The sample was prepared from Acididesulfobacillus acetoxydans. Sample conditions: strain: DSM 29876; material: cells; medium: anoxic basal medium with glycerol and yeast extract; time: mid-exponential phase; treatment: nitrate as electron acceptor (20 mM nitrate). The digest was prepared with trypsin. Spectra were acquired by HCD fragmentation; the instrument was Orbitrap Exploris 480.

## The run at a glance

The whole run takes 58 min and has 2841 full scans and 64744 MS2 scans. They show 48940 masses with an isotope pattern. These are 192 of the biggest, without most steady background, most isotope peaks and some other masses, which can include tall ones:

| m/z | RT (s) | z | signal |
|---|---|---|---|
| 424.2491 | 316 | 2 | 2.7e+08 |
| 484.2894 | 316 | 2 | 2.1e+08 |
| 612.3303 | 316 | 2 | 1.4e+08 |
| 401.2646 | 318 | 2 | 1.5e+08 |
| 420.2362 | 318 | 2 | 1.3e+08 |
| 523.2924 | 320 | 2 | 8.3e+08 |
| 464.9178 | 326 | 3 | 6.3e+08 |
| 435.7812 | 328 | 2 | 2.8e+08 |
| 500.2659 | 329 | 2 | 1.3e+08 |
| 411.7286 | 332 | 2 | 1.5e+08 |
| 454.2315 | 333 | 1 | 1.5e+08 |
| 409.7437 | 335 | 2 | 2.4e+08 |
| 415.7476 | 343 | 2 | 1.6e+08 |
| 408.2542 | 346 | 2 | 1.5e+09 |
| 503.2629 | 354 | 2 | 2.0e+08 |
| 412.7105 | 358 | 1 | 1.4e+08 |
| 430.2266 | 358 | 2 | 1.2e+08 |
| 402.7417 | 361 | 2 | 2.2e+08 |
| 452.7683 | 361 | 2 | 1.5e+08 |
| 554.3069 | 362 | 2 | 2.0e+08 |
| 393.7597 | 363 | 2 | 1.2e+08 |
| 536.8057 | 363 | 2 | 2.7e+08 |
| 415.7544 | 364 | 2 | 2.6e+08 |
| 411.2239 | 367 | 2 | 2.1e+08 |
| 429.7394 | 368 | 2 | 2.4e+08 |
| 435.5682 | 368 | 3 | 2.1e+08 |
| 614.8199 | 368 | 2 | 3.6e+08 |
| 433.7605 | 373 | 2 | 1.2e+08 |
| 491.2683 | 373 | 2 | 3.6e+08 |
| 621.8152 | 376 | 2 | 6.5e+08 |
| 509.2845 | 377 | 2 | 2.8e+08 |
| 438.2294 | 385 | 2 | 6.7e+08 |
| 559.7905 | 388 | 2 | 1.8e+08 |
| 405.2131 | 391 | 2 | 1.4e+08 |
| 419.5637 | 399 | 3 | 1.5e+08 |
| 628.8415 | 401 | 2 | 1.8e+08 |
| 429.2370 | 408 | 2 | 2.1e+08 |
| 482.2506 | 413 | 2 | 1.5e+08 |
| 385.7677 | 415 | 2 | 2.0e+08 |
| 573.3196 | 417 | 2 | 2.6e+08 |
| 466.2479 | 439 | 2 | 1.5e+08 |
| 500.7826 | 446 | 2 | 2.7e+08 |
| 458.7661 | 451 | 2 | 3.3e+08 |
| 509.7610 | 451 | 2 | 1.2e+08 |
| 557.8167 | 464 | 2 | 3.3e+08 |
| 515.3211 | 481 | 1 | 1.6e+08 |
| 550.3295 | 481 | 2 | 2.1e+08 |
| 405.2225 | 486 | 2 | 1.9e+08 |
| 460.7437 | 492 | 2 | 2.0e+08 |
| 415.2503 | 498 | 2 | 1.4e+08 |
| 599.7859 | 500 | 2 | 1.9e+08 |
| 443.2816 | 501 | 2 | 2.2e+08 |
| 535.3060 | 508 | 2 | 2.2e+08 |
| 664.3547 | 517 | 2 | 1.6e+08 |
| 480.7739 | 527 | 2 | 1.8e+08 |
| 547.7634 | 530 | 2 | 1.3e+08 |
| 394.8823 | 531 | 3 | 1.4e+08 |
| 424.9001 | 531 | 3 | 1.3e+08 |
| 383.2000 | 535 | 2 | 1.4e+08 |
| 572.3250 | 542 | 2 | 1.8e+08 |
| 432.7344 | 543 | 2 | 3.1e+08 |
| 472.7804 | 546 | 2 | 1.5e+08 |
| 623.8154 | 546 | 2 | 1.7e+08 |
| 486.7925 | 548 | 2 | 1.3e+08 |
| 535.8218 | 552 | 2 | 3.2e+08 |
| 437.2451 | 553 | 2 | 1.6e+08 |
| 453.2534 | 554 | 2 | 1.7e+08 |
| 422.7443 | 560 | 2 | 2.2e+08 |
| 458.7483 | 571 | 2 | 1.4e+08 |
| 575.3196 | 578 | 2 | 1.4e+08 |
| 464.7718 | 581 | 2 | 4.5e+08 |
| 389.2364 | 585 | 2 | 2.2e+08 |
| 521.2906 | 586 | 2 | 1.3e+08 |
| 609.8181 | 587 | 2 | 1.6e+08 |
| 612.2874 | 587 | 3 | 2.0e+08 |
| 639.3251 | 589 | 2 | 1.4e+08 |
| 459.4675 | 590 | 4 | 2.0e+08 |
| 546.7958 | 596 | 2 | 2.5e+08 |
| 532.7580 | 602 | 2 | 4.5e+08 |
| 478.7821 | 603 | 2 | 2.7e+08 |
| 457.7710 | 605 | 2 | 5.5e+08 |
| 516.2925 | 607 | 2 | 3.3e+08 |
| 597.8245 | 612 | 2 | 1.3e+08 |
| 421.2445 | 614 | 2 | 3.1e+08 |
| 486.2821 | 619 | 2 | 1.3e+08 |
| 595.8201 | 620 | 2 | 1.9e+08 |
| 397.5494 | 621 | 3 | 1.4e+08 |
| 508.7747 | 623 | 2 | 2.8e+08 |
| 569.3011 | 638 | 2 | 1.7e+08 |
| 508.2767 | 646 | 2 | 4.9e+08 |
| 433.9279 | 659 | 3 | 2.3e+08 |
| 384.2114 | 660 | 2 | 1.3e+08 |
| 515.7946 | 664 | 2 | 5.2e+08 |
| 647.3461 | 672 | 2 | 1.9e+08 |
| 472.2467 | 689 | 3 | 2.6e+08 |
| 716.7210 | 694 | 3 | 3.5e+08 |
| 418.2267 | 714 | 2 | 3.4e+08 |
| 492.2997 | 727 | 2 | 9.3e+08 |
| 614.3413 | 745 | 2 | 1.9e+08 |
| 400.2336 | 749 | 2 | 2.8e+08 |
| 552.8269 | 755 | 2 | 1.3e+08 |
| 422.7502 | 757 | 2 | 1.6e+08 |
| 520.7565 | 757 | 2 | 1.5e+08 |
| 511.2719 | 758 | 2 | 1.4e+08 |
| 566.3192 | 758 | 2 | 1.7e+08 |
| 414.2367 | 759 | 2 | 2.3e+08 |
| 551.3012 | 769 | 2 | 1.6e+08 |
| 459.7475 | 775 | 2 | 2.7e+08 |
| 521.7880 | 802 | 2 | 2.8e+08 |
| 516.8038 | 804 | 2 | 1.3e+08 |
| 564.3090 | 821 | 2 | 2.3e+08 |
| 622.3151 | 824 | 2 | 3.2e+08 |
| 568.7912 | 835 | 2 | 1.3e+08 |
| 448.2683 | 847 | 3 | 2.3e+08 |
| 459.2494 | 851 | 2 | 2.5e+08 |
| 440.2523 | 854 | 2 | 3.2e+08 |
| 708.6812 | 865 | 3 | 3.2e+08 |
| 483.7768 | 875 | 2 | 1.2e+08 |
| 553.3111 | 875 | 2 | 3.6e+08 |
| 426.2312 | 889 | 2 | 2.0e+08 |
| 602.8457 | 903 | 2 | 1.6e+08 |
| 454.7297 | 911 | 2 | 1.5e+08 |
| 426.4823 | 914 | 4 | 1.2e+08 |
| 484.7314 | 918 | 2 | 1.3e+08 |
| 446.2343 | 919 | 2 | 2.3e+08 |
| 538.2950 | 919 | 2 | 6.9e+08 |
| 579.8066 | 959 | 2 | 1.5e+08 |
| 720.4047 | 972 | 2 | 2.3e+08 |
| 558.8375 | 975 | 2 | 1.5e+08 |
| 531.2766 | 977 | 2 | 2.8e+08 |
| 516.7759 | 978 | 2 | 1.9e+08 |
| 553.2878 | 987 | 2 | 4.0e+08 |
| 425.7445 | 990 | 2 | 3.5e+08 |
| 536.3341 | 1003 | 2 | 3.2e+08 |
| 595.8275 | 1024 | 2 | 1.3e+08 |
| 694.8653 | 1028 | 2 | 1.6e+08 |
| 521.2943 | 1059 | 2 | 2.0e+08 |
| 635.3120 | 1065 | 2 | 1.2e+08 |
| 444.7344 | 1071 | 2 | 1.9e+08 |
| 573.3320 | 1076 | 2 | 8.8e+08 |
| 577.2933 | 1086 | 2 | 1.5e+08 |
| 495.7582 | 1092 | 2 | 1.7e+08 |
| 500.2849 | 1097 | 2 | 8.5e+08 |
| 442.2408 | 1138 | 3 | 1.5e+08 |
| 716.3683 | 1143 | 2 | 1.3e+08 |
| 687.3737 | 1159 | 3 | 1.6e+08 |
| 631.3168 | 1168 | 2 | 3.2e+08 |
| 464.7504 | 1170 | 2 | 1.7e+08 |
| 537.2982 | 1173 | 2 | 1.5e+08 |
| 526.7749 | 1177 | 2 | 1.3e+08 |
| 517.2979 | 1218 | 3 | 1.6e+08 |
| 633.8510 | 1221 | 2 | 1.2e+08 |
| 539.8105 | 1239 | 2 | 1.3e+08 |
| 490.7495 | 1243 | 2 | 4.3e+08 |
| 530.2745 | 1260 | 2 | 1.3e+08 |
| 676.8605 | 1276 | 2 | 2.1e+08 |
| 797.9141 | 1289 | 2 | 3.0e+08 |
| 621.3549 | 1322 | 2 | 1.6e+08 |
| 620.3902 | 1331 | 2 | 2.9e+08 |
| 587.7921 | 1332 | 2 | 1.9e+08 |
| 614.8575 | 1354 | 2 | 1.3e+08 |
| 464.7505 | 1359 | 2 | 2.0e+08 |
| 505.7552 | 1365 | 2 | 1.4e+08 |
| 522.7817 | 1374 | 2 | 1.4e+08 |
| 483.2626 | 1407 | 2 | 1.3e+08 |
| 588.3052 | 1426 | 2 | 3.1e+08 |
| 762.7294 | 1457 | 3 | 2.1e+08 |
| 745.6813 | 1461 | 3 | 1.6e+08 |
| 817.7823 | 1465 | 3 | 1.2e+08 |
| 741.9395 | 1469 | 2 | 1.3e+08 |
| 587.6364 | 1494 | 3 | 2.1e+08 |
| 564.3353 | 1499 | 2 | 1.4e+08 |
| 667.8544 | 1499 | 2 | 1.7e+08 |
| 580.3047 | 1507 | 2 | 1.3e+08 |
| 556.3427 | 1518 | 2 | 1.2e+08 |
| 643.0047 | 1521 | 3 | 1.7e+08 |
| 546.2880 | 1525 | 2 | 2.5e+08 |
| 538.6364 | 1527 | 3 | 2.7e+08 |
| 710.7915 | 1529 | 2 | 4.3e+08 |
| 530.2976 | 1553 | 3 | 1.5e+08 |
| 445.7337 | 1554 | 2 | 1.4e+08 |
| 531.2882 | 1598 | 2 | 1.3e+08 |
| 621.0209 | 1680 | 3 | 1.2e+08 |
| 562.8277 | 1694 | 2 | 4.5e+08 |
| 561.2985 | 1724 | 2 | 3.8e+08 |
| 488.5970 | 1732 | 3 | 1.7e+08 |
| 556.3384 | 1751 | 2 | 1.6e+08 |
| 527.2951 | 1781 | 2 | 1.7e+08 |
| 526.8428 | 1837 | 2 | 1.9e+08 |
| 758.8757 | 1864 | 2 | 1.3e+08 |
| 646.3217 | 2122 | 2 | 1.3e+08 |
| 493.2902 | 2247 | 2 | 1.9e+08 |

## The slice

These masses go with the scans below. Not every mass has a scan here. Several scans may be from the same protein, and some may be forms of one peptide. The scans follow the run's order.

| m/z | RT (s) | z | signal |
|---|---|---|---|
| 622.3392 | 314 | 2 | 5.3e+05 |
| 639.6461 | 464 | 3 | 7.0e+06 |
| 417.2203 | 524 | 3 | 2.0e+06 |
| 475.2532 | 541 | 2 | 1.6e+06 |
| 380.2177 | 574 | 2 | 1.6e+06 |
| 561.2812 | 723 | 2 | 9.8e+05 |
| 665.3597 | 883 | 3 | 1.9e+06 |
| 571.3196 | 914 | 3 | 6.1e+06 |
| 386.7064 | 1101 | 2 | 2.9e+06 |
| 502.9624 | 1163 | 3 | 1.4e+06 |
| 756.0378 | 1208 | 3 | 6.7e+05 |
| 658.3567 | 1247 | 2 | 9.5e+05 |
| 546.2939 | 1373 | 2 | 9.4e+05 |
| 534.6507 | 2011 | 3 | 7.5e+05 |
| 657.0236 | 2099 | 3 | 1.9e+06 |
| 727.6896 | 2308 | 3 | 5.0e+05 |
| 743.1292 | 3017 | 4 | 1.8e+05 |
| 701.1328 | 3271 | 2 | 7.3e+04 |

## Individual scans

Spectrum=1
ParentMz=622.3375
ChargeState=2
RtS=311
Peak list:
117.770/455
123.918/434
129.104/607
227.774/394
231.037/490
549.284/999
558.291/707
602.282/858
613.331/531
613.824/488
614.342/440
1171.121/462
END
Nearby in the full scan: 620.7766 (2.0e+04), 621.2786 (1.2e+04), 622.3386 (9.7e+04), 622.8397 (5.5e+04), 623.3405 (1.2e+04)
Top hit: KQEKKPDNEK
Conf.: highly likely, 90%
Source protein: Archaeal/vacuolar-type H+-ATPase subunit H (DEACI_0853, A0A8S0W506)
Fragment annotation: {"y5": 602.282, "y9²⁺": 558.291, "b9²⁺": 549.284, "y1-H2O": 129.104, "p-H2O²⁺": 613.331, "p-NH3²⁺": 613.824}

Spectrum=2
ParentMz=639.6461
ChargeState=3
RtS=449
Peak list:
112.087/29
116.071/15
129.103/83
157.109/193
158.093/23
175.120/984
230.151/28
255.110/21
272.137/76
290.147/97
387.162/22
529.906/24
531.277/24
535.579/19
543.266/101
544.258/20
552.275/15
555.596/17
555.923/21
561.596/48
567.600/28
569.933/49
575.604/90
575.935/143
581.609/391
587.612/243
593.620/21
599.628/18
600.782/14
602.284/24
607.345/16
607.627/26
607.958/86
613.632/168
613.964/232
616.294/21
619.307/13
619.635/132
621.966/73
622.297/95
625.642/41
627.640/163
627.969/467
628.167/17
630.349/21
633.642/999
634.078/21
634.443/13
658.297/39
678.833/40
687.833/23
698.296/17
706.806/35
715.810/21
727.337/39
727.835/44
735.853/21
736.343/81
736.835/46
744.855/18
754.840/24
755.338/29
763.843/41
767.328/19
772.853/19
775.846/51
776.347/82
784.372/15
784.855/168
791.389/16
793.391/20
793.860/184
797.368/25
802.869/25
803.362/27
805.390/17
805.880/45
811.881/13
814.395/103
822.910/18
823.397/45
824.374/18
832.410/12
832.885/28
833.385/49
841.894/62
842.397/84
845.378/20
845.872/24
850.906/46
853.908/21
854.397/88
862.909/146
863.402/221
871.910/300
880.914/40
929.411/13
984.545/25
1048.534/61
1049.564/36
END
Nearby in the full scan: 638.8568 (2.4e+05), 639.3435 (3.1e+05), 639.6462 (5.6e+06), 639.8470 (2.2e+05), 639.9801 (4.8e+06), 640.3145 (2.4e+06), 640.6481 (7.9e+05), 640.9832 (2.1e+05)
Top hit: unassigned

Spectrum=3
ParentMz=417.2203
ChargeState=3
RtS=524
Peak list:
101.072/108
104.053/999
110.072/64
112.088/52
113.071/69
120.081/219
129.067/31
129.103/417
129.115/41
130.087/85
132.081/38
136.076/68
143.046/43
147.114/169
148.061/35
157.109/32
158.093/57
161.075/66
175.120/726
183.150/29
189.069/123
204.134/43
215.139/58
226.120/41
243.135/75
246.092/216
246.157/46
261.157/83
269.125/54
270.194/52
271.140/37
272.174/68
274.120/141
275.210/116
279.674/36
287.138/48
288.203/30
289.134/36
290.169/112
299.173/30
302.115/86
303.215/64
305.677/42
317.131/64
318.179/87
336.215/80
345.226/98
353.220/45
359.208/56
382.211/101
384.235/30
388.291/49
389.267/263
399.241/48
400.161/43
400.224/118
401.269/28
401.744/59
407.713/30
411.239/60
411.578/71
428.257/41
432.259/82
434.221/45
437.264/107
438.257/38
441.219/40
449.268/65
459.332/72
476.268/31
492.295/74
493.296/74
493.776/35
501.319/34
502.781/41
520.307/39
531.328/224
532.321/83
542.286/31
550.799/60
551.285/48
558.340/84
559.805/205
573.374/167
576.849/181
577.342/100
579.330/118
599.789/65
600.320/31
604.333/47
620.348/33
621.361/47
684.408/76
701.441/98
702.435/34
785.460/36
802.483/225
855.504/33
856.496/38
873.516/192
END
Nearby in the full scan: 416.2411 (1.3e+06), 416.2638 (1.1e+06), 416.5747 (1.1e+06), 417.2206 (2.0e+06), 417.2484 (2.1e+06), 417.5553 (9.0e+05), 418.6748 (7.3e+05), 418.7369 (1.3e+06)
Top hit: MGGMATQNALKK
Conf.: almost certain, 99%
Source protein: Type III restriction enzyme, res subunit (DEACI_1511, A0A8S0W2P7)
Fragment annotation: {"y1": 147.114, "y2": 275.210, "y3": 388.291, "y4": 459.332, "y5": 573.374, "y6": 701.441, "y7": 802.483, "y7²⁺": 401.744, "y8": 873.516, "y8²⁺": 437.264, "y9²⁺": 502.781, "y11²⁺": 559.805, "b2": 189.069, "b3": 246.092, "y1-H2O": 129.103, "y1-NH3": 130.087, "y6-NH3": 684.408, "y7-NH3": 785.460, "y8-H2O": 855.504, "y8-NH3": 856.496, "y8-H2O²⁺": 428.257, "y9-H2O²⁺": 493.776, "y11-H2O²⁺": 550.799, "y11-NH3²⁺": 551.285, "a2": 161.075, "internal NAL": 299.173, "internal GGMA": 317.131, "Q immonium": 101.072, "M immonium": 104.053}

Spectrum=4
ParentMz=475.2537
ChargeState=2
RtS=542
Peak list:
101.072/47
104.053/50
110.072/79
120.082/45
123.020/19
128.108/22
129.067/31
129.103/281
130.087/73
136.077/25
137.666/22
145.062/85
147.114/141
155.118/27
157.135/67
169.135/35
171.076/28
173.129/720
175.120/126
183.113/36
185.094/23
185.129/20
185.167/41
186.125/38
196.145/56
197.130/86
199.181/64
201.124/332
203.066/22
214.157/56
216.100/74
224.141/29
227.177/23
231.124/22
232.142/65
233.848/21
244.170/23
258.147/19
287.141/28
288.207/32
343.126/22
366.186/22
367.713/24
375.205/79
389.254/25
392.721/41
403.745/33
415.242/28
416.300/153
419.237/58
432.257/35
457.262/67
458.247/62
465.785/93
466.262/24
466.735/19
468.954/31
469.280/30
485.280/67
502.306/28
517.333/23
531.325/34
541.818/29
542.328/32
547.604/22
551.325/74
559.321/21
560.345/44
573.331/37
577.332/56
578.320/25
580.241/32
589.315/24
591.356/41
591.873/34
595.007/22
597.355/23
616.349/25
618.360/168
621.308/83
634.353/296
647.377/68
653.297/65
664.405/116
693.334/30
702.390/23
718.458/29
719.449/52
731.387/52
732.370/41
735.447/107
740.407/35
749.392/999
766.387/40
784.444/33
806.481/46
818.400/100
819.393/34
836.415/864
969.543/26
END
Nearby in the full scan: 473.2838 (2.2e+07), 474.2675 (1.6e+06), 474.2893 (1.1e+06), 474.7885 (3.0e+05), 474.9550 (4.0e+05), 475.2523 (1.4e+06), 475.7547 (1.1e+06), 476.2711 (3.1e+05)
Top hit: ISDGTSLTR
Conf.: almost certain, 99%
Source protein: Type III restriction enzyme, res subunit (DEACI_1511, A0A8S0W2P7)
Fragment annotation: {"y1": 175.120, "y3": 389.254, "y5": 577.332, "y6": 634.353, "y7": 749.392, "y8": 836.415, "b2": 201.124, "y5-H2O": 559.321, "y6-H2O": 616.349, "y7-NH3": 732.370, "y7-H2O²⁺": 366.186, "y8-H2O": 818.400, "y8-NH3": 819.393, "b2-H2O": 183.113, "a2": 173.129, "p-NH3²⁺": 466.735, "internal SD": 203.066}

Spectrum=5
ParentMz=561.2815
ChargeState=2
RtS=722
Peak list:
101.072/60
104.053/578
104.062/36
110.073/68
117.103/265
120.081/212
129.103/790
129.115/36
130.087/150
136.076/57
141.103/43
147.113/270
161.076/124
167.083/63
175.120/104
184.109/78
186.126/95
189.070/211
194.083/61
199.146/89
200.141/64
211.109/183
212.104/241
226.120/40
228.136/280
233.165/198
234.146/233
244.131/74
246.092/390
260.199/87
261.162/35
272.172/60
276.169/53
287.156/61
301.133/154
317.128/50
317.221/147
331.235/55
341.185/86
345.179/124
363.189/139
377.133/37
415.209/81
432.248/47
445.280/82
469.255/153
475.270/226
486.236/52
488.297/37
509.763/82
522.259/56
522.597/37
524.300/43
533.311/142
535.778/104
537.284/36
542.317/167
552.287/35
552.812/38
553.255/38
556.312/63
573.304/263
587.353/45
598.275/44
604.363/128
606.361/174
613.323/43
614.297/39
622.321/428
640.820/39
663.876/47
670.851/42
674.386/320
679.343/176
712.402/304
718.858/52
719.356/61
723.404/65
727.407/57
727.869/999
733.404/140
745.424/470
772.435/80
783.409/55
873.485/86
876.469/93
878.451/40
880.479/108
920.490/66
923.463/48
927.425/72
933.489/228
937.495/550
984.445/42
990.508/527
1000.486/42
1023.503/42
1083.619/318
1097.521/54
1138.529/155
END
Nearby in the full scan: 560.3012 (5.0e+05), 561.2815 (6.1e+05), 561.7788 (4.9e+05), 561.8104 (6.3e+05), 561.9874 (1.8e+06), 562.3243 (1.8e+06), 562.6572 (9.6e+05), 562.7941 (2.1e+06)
Relative to scan 3, this peptide measures about 128.09 Da lighter. The peaks in common include scan 3's b2, b3 and y1. Moved by the same mass: scan 3's y3 to 260.199 (y2 here), y4 to 331.235 (y3 here), y5 to 445.280 (y4 here), y7 to 674.386 (y6 here), y8 to 745.424 (y7 here).
Top hit: MGGMATQNALK
Conf.: almost certain, 99%
Source protein: Type III restriction enzyme, res subunit (DEACI_1511, A0A8S0W2P7)
Fragment annotation: {"y1": 147.113, "y2": 260.199, "y3": 331.235, "y4": 445.280, "y6": 674.386, "y7": 745.424, "y8": 876.469, "y9": 933.489, "y10": 990.508, "b2": 189.070, "b3": 246.092, "b4": 377.133, "y1-H2O": 129.103, "y1-NH3": 130.087, "y5-NH3": 556.312, "y7-H2O": 727.407, "a2": 161.076, "internal GGMA": 317.128, "Q immonium": 101.072, "M immonium": 104.053}
Apparently also in the isolation window: IFPDKPITAKPAETR [z=3] - y1 175.120, b2 261.162, y2 276.169, y5 573.304, y7 772.435, y8 873.485, y10 1083.619

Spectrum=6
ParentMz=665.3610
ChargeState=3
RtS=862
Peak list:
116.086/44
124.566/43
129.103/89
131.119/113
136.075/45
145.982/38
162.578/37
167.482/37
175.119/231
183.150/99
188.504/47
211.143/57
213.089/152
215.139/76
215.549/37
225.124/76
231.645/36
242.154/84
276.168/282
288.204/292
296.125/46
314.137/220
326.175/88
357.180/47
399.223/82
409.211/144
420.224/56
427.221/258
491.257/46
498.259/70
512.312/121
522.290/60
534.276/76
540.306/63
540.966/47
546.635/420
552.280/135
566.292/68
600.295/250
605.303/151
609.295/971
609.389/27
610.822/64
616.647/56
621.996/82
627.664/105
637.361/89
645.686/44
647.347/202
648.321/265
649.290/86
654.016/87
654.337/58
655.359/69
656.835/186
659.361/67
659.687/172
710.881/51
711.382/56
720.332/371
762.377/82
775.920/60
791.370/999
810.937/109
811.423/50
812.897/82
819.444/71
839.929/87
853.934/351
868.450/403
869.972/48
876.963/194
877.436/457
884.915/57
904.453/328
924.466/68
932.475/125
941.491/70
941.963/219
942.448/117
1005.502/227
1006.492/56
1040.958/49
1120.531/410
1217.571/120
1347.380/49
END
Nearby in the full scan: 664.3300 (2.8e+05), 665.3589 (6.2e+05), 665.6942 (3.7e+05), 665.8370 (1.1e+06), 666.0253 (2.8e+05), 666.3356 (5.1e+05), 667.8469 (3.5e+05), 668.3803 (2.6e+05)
Top hit: LQDSLQSLRHNREELR
Conf.: highly likely, 90%
Source protein: Archaeal/vacuolar-type H+-ATPase subunit H (DEACI_0853, A0A8S0W506)
Fragment annotation: {"y1": 175.119, "y2": 288.204, "y10²⁺": 655.359, "y12²⁺": 775.920, "y13²⁺": 819.444, "y13³⁺": 546.635, "y14²⁺": 876.963, "y15³⁺": 627.664, "b2": 242.154, "b3": 357.180, "b14²⁺": 853.934, "y11-NH3²⁺": 710.881, "y13-NH3²⁺": 810.937, "y15-NH3²⁺": 932.475, "b2-NH3": 225.124, "b8-NH3": 868.450, "p-H2O³⁺": 659.361, "p-NH3³⁺": 659.687, "y11-NH3²⁺ isotope": 711.382}
Apparently also in the isolation window: LPDTIADNASSAR [z=2] - b2 211.143, b3 326.175, y4 420.224, b4 427.221, y5 491.257, b5 540.306, y6 605.303, y7 720.332, y8 791.370, y9 904.453, y10 1005.502, y11 1120.531, y12 1217.571

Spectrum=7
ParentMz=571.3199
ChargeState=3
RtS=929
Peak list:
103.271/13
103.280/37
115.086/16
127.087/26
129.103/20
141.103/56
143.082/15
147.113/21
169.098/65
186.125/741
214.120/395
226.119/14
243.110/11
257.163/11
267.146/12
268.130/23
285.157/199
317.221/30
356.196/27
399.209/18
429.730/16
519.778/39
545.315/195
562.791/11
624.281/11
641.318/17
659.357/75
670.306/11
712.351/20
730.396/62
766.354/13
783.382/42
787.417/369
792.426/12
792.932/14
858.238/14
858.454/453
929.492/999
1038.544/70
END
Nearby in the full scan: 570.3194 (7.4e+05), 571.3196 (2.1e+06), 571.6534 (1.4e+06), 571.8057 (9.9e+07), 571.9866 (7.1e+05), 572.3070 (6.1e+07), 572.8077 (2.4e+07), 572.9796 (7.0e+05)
Top hit: KQEKKPDNEKKPDK
Conf.: highly likely, 90%
Source protein: Archaeal/vacuolar-type H+-ATPase subunit H (DEACI_0853, A0A8S0W506)
Fragment annotation: {"y1": 147.113, "y7": 858.454, "y7²⁺": 429.730, "y13²⁺": 792.426, "b2": 257.163, "y1-H2O": 129.103, "y13²⁺ isotope": 792.932}

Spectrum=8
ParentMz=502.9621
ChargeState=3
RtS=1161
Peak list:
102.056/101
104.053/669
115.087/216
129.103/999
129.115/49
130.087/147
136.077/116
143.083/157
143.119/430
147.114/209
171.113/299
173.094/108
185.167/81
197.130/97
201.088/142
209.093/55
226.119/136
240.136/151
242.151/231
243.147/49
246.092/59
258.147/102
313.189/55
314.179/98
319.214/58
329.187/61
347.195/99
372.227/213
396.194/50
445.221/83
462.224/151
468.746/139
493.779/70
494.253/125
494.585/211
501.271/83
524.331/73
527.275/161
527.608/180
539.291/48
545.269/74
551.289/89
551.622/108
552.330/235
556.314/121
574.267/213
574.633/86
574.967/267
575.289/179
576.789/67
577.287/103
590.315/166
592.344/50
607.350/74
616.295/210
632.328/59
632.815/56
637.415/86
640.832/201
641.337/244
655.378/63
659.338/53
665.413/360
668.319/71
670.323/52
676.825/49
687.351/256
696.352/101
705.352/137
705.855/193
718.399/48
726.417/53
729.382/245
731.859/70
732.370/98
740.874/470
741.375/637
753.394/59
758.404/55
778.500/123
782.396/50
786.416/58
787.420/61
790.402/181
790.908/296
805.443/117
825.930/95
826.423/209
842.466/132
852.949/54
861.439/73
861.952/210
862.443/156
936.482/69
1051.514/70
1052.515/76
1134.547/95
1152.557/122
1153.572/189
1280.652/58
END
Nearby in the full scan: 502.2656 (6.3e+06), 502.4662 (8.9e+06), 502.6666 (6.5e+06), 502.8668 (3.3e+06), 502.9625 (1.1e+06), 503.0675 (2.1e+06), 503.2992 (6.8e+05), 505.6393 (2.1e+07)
Top hit: ANRPIIILDEPQK
Conf.: highly likely, 90%
Source protein: Type III restriction enzyme, res subunit (DEACI_1511, A0A8S0W2P7)
Fragment annotation: {"y1": 147.114, "y3": 372.227, "y4": 501.271, "y5": 616.295, "y6": 729.382, "y7": 842.466, "b5": 552.330, "b6": 665.413, "b7": 778.500, "y1-H2O": 129.103, "y1-NH3": 130.087, "y2-NH3": 258.147, "a5": 524.331, "a6": 637.415, "E immonium": 102.056, "R immonium": 129.115}

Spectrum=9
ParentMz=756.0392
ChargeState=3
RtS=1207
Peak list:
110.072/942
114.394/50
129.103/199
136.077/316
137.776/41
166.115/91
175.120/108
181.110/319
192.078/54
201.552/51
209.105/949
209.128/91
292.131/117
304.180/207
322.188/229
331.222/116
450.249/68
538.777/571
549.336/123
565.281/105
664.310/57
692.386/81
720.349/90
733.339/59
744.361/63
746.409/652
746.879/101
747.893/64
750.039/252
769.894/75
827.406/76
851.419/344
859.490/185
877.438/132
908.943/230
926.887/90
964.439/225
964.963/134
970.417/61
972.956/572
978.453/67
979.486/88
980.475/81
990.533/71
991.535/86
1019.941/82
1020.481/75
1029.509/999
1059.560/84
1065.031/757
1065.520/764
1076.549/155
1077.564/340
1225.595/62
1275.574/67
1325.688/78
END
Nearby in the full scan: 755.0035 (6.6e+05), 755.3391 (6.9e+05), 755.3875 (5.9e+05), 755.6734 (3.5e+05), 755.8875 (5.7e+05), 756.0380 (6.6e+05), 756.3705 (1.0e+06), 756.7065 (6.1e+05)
Top hit: HAIQDYVFTDGSATNSVERR
Conf.: almost certain, 99%
Source protein: Type III restriction enzyme, res subunit (DEACI_1511, A0A8S0W2P7)
Fragment annotation: {"y1": 175.120, "y2": 331.222, "y2²⁺": 166.115, "y10": 1076.549, "y10²⁺": 538.777, "y13²⁺": 720.349, "y14²⁺": 769.894, "y15²⁺": 851.419, "y16²⁺": 908.943, "y17²⁺": 972.956, "y18²⁺": 1029.509, "y19²⁺": 1065.031, "b2": 209.105, "b3": 322.188, "b4": 450.249, "b5": 565.281, "b7": 827.406, "y12-NH3": 1275.574, "y17-NH3²⁺": 964.439, "y18-H2O²⁺": 1020.481, "b3-H2O": 304.180, "a2": 181.110, "p-H2O³⁺": 750.039, "H immonium": 110.072, "Y immonium": 136.077}
Apparently also in the isolation window: AAYQSMIPTTTGAAK [z=2] - y8 746.409, y9 859.490, y10 990.533, y11 1077.564

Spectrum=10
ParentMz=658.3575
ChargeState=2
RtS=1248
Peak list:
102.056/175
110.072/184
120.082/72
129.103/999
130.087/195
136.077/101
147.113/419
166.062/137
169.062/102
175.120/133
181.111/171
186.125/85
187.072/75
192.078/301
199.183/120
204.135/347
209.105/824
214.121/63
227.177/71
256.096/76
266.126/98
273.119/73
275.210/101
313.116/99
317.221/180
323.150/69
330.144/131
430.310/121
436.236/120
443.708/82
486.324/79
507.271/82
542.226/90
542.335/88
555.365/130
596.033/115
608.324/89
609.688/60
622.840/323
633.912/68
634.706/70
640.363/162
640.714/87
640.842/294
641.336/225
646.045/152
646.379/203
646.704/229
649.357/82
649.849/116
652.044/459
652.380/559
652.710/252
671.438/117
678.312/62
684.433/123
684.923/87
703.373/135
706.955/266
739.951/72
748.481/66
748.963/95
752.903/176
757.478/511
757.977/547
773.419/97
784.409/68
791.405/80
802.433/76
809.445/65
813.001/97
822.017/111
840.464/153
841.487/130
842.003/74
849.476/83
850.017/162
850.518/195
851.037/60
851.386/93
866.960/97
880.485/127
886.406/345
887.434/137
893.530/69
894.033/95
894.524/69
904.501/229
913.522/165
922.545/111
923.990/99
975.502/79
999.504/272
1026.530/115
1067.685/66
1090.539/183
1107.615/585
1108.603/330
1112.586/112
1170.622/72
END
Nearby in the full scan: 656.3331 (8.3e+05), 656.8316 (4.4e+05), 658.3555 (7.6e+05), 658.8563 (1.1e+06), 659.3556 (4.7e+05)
Top hit: AHGGLATYDIIGK
Conf.: almost certain, 99%
Source protein: Type III restriction enzyme, res subunit (DEACI_1511, A0A8S0W2P7)
Fragment annotation: {"y1": 147.113, "y2": 204.135, "y3": 317.221, "y4": 430.310, "y7": 809.445, "y8": 880.485, "y11": 1107.615, "y12²⁺": 622.840, "b2": 209.105, "b3": 266.126, "b4": 323.150, "b5": 436.236, "b6": 507.271, "b7": 608.324, "b9": 886.406, "b9²⁺": 443.708, "b10": 999.504, "b11": 1112.586, "y1-H2O": 129.103, "y1-NH3": 130.087, "y2-H2O": 186.125, "a2": 181.111, "p-H2O²⁺": 649.357, "p-NH3²⁺": 649.849, "H immonium": 110.072, "Y immonium": 136.077}

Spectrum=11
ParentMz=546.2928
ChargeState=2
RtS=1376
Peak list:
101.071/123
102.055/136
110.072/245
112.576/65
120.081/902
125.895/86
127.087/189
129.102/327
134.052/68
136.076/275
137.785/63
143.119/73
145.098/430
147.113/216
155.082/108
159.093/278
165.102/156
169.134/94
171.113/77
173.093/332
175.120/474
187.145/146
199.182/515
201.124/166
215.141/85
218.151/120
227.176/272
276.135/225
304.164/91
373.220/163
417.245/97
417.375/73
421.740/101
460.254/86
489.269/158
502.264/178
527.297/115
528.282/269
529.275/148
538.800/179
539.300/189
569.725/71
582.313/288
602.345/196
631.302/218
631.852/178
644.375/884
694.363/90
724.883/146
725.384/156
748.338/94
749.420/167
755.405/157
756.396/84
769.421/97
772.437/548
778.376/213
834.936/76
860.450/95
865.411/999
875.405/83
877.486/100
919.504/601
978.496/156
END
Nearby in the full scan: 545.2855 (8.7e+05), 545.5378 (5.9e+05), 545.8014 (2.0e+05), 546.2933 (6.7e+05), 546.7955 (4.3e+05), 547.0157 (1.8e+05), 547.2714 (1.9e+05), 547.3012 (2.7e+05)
Top hit: LLSFEEPTR
Conf.: almost certain, 99%
Source protein: Type III restriction enzyme, res subunit (DEACI_1511, A0A8S0W2P7)
Fragment annotation: {"y1": 175.120, "y3": 373.220, "y4": 502.264, "y5": 631.302, "y6": 778.376, "y7": 865.411, "y8": 978.496, "b2": 227.176, "a2": 199.182, "E immonium": 102.055, "F immonium": 120.081}

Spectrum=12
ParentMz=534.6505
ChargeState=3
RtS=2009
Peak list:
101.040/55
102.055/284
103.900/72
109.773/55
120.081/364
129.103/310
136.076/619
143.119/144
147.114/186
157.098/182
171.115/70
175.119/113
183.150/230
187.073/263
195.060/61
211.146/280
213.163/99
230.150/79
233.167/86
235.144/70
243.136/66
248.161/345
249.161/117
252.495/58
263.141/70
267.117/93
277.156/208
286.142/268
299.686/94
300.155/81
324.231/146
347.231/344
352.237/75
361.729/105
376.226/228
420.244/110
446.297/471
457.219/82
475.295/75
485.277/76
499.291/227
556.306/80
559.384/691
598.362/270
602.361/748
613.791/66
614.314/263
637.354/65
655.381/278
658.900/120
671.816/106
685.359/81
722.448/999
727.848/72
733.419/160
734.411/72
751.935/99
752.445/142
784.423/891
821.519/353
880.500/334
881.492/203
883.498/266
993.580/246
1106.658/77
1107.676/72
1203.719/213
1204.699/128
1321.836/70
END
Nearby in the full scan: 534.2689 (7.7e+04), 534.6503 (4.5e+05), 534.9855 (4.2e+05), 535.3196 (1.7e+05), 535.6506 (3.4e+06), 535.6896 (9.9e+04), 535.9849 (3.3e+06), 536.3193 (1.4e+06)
Top hit: VGELPLLFTIRSEK
Conf.: almost certain, 99%
Source protein: 3-dehydroquinate dehydratase (aroD, A0A8S0WG52)
Fragment annotation: {"y1": 147.114, "y6": 733.419, "y7": 880.500, "y8": 993.580, "y9": 1106.658, "y10": 1203.719, "y10²⁺": 602.361, "y11²⁺": 658.900, "y13²⁺": 751.935, "b2": 157.098, "b3": 286.142, "b7": 722.448, "b12-NH3²⁺": 655.381, "a2": 129.103, "internal GEL": 300.155, "internal LPL": 324.231, "internal LLFT": 475.295, "E immonium": 102.055, "F immonium": 120.081}

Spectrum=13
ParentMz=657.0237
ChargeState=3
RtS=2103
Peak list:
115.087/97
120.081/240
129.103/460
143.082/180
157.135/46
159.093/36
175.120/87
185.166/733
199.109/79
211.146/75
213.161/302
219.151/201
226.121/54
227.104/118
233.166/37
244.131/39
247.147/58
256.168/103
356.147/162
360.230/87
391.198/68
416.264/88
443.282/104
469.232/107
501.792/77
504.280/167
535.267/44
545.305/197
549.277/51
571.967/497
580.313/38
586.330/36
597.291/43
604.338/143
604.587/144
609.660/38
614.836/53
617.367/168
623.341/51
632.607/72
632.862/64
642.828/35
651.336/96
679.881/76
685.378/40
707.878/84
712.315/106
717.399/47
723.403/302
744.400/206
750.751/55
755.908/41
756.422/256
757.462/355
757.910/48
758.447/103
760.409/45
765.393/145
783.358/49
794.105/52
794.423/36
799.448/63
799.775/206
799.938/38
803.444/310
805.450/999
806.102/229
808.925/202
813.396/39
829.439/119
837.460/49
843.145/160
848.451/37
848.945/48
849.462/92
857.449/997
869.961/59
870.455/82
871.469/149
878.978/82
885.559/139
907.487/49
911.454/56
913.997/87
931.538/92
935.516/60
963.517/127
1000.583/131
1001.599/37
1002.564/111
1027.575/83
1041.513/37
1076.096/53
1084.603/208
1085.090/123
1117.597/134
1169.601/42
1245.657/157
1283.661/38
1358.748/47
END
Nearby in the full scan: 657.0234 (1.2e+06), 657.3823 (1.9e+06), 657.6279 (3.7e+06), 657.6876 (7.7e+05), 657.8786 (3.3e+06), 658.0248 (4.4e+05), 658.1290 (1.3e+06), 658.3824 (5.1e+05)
Top hit: AALPEEIQDAKWILSER
Conf.: almost certain, 99%
Source protein: Archaeal/vacuolar-type H+-ATPase subunit H (DEACI_0853, A0A8S0W506)
Fragment annotation: {"y1": 175.120, "y3": 391.198, "y4": 504.280, "y5": 617.367, "y6": 803.444, "y7": 931.538, "y8": 1002.564, "y8²⁺": 501.792, "y9": 1117.597, "y10": 1245.657, "y10²⁺": 623.341, "y11": 1358.748, "y11²⁺": 679.881, "y12²⁺": 744.400, "y13²⁺": 808.925, "y14²⁺": 857.449, "y14³⁺": 571.967, "y15²⁺": 913.997, "y15³⁺": 609.660, "b2": 143.082, "b3": 256.168, "y4-NH3²⁺": 244.131, "y14-H2O²⁺": 848.451, "y14-NH3²⁺": 848.945, "a2": 115.087, "p-NH3³⁺": 651.336, "internal PEE": 356.147, "internal LPEE": 469.232, "internal PEEIQ": 597.291, "internal PEEIQD": 712.315, "W immonium": 159.093}
Apparently also in the isolation window: VIFVNKLDRENANLDKVLEQLR [z=4] - b2 213.161, b3 360.230, y3 416.264, y4 545.305, y6 757.462, y7 885.559, y8 1000.583

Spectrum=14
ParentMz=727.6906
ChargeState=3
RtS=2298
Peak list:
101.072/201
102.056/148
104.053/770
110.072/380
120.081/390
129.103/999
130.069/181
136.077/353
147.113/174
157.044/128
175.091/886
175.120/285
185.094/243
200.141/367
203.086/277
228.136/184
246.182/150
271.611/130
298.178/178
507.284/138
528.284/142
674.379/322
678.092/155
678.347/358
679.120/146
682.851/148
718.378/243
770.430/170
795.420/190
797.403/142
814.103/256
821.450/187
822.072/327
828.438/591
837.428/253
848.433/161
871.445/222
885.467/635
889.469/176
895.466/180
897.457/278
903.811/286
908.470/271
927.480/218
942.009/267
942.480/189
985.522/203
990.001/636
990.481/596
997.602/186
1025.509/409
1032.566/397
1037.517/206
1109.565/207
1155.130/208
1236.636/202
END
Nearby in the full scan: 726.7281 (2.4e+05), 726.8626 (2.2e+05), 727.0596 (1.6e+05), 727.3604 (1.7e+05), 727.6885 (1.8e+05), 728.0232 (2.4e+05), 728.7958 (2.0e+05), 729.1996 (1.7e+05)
Top hit: MAGEDEIAKQAEAYAEDIVK
Conf.: almost certain, 99%
Source protein: Archaeal/vacuolar-type H+-ATPase subunit H (DEACI_0853, A0A8S0W506)
Fragment annotation: {"y1": 147.113, "y2": 246.182, "y6": 674.379, "y7": 837.428, "y8": 908.470, "y9": 1037.517, "y12²⁺": 682.851, "y13²⁺": 718.378, "y18²⁺": 990.001, "y19²⁺": 1025.509, "b2": 203.086, "y1-H2O": 129.103, "a2": 175.091, "Q immonium": 101.072, "E immonium": 102.056, "M immonium": 104.053, "Y immonium": 136.077}

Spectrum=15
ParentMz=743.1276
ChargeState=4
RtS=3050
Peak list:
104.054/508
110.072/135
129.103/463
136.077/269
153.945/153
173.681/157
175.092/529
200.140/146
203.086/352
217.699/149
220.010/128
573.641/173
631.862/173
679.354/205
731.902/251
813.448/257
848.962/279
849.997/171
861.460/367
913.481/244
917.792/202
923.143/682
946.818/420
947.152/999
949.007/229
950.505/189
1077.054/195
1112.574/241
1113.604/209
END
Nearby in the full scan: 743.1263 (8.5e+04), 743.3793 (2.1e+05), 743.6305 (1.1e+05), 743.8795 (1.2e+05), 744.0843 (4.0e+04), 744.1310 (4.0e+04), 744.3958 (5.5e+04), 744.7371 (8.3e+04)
Against scan 14, this peptide measures about 788.43 Da heavier. The peaks in common include scan 14's b2. Shifted by that mass, divided by the ion's charge: scan 14's y12²⁺ to 1077.054 (y19²⁺ here), y13²⁺ to 1112.574 (y20²⁺ here).
Top hit: MAGEDEIAKQAEAYAEDIVKKAQAYAR
Conf.: highly likely, 90%
Source protein: Archaeal/vacuolar-type H+-ATPase subunit H (DEACI_0853, A0A8S0W506)
Fragment annotation: {"y6": 679.354, "y11²⁺": 631.862, "y13²⁺": 731.902, "y14²⁺": 813.448, "y15²⁺": 848.962, "y16²⁺": 913.481, "y17²⁺": 949.007, "y19²⁺": 1077.054, "y20²⁺": 1112.574, "y25³⁺": 923.143, "y26³⁺": 946.818, "b2": 203.086, "a2": 175.092, "internal AK": 200.140, "M immonium": 104.054, "Y immonium": 136.077, "y26³⁺ isotope": 947.152}

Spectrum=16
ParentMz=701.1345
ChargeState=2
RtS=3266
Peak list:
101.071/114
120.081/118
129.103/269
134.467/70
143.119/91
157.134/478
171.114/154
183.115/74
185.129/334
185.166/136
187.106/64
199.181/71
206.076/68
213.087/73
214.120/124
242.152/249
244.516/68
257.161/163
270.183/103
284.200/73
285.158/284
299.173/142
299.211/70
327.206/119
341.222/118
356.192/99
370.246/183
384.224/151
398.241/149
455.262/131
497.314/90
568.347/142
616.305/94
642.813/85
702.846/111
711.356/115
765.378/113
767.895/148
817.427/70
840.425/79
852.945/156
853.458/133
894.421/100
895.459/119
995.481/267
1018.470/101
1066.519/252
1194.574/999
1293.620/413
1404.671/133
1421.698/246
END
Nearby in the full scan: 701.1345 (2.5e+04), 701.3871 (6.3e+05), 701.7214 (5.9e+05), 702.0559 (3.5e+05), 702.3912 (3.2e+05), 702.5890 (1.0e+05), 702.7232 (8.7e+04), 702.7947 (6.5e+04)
Top hit: no peptide assigned
Seems to contain ions of: LAGGVAVIQVGAATETEMKEK [z=3] - b2 185.129, b3 242.152, b4 299.173, b5 398.241, b7 568.347, y6 765.378, y7 894.421, y11 1194.574, y13 1421.698

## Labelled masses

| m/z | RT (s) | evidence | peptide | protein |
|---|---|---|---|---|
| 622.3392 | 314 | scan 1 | KQEKKPDNEK | Archaeal/vacuolar-type H+-ATPase subunit H (A0A8S0W506) |
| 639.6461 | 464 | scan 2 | no label | - |
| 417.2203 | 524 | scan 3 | MGGMATQNALKK | Type III restriction enzyme, res subunit (A0A8S0W2P7) |
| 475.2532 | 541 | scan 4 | ISDGTSLTR | Type III restriction enzyme, res subunit (A0A8S0W2P7) |
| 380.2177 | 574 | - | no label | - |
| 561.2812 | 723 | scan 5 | MGGMATQNALK | Type III restriction enzyme, res subunit (A0A8S0W2P7) |
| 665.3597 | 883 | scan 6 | LQDSLQSLRHNREELR | Archaeal/vacuolar-type H+-ATPase subunit H (A0A8S0W506) |
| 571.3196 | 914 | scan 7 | KQEKKPDNEKKPDK | Archaeal/vacuolar-type H+-ATPase subunit H (A0A8S0W506) |
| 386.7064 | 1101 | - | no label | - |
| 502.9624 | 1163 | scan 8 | ANRPIIILDEPQK | Type III restriction enzyme, res subunit (A0A8S0W2P7) |
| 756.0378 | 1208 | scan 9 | HAIQDYVFTDGSATNSVERR | Type III restriction enzyme, res subunit (A0A8S0W2P7) |
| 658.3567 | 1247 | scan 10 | AHGGLATYDIIGK | Type III restriction enzyme, res subunit (A0A8S0W2P7) |
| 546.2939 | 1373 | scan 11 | LLSFEEPTR | Type III restriction enzyme, res subunit (A0A8S0W2P7) |
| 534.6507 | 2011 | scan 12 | VGELPLLFTIRSEK | aroD |
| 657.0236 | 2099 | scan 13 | AALPEEIQDAKWILSER | Archaeal/vacuolar-type H+-ATPase subunit H (A0A8S0W506) |
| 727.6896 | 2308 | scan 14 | MAGEDEIAKQAEAYAEDIVK | Archaeal/vacuolar-type H+-ATPase subunit H (A0A8S0W506) |
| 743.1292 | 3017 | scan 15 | MAGEDEIAKQAEAYAEDIVKKAQAYAR | Archaeal/vacuolar-type H+-ATPase subunit H (A0A8S0W506) |
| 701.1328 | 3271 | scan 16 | no label | - |

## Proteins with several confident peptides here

- Scans 1, 6, 7, 13, 14 and 15: 6 peptides of Archaeal/vacuolar-type H+-ATPase subunit H (DEACI_0853, A0A8S0W506). These scans cover residues 46-62, 87-113, 134-149 and 160-173 of its 179 residues.
- Scans 3, 4, 5, 8, 9, 10 and 11: 7 peptides of Type III restriction enzyme, res subunit (DEACI_1511, A0A8S0W2P7). These scans cover residues 252-276, 547-555, 826-847 and 924-943 of its 1048 residues.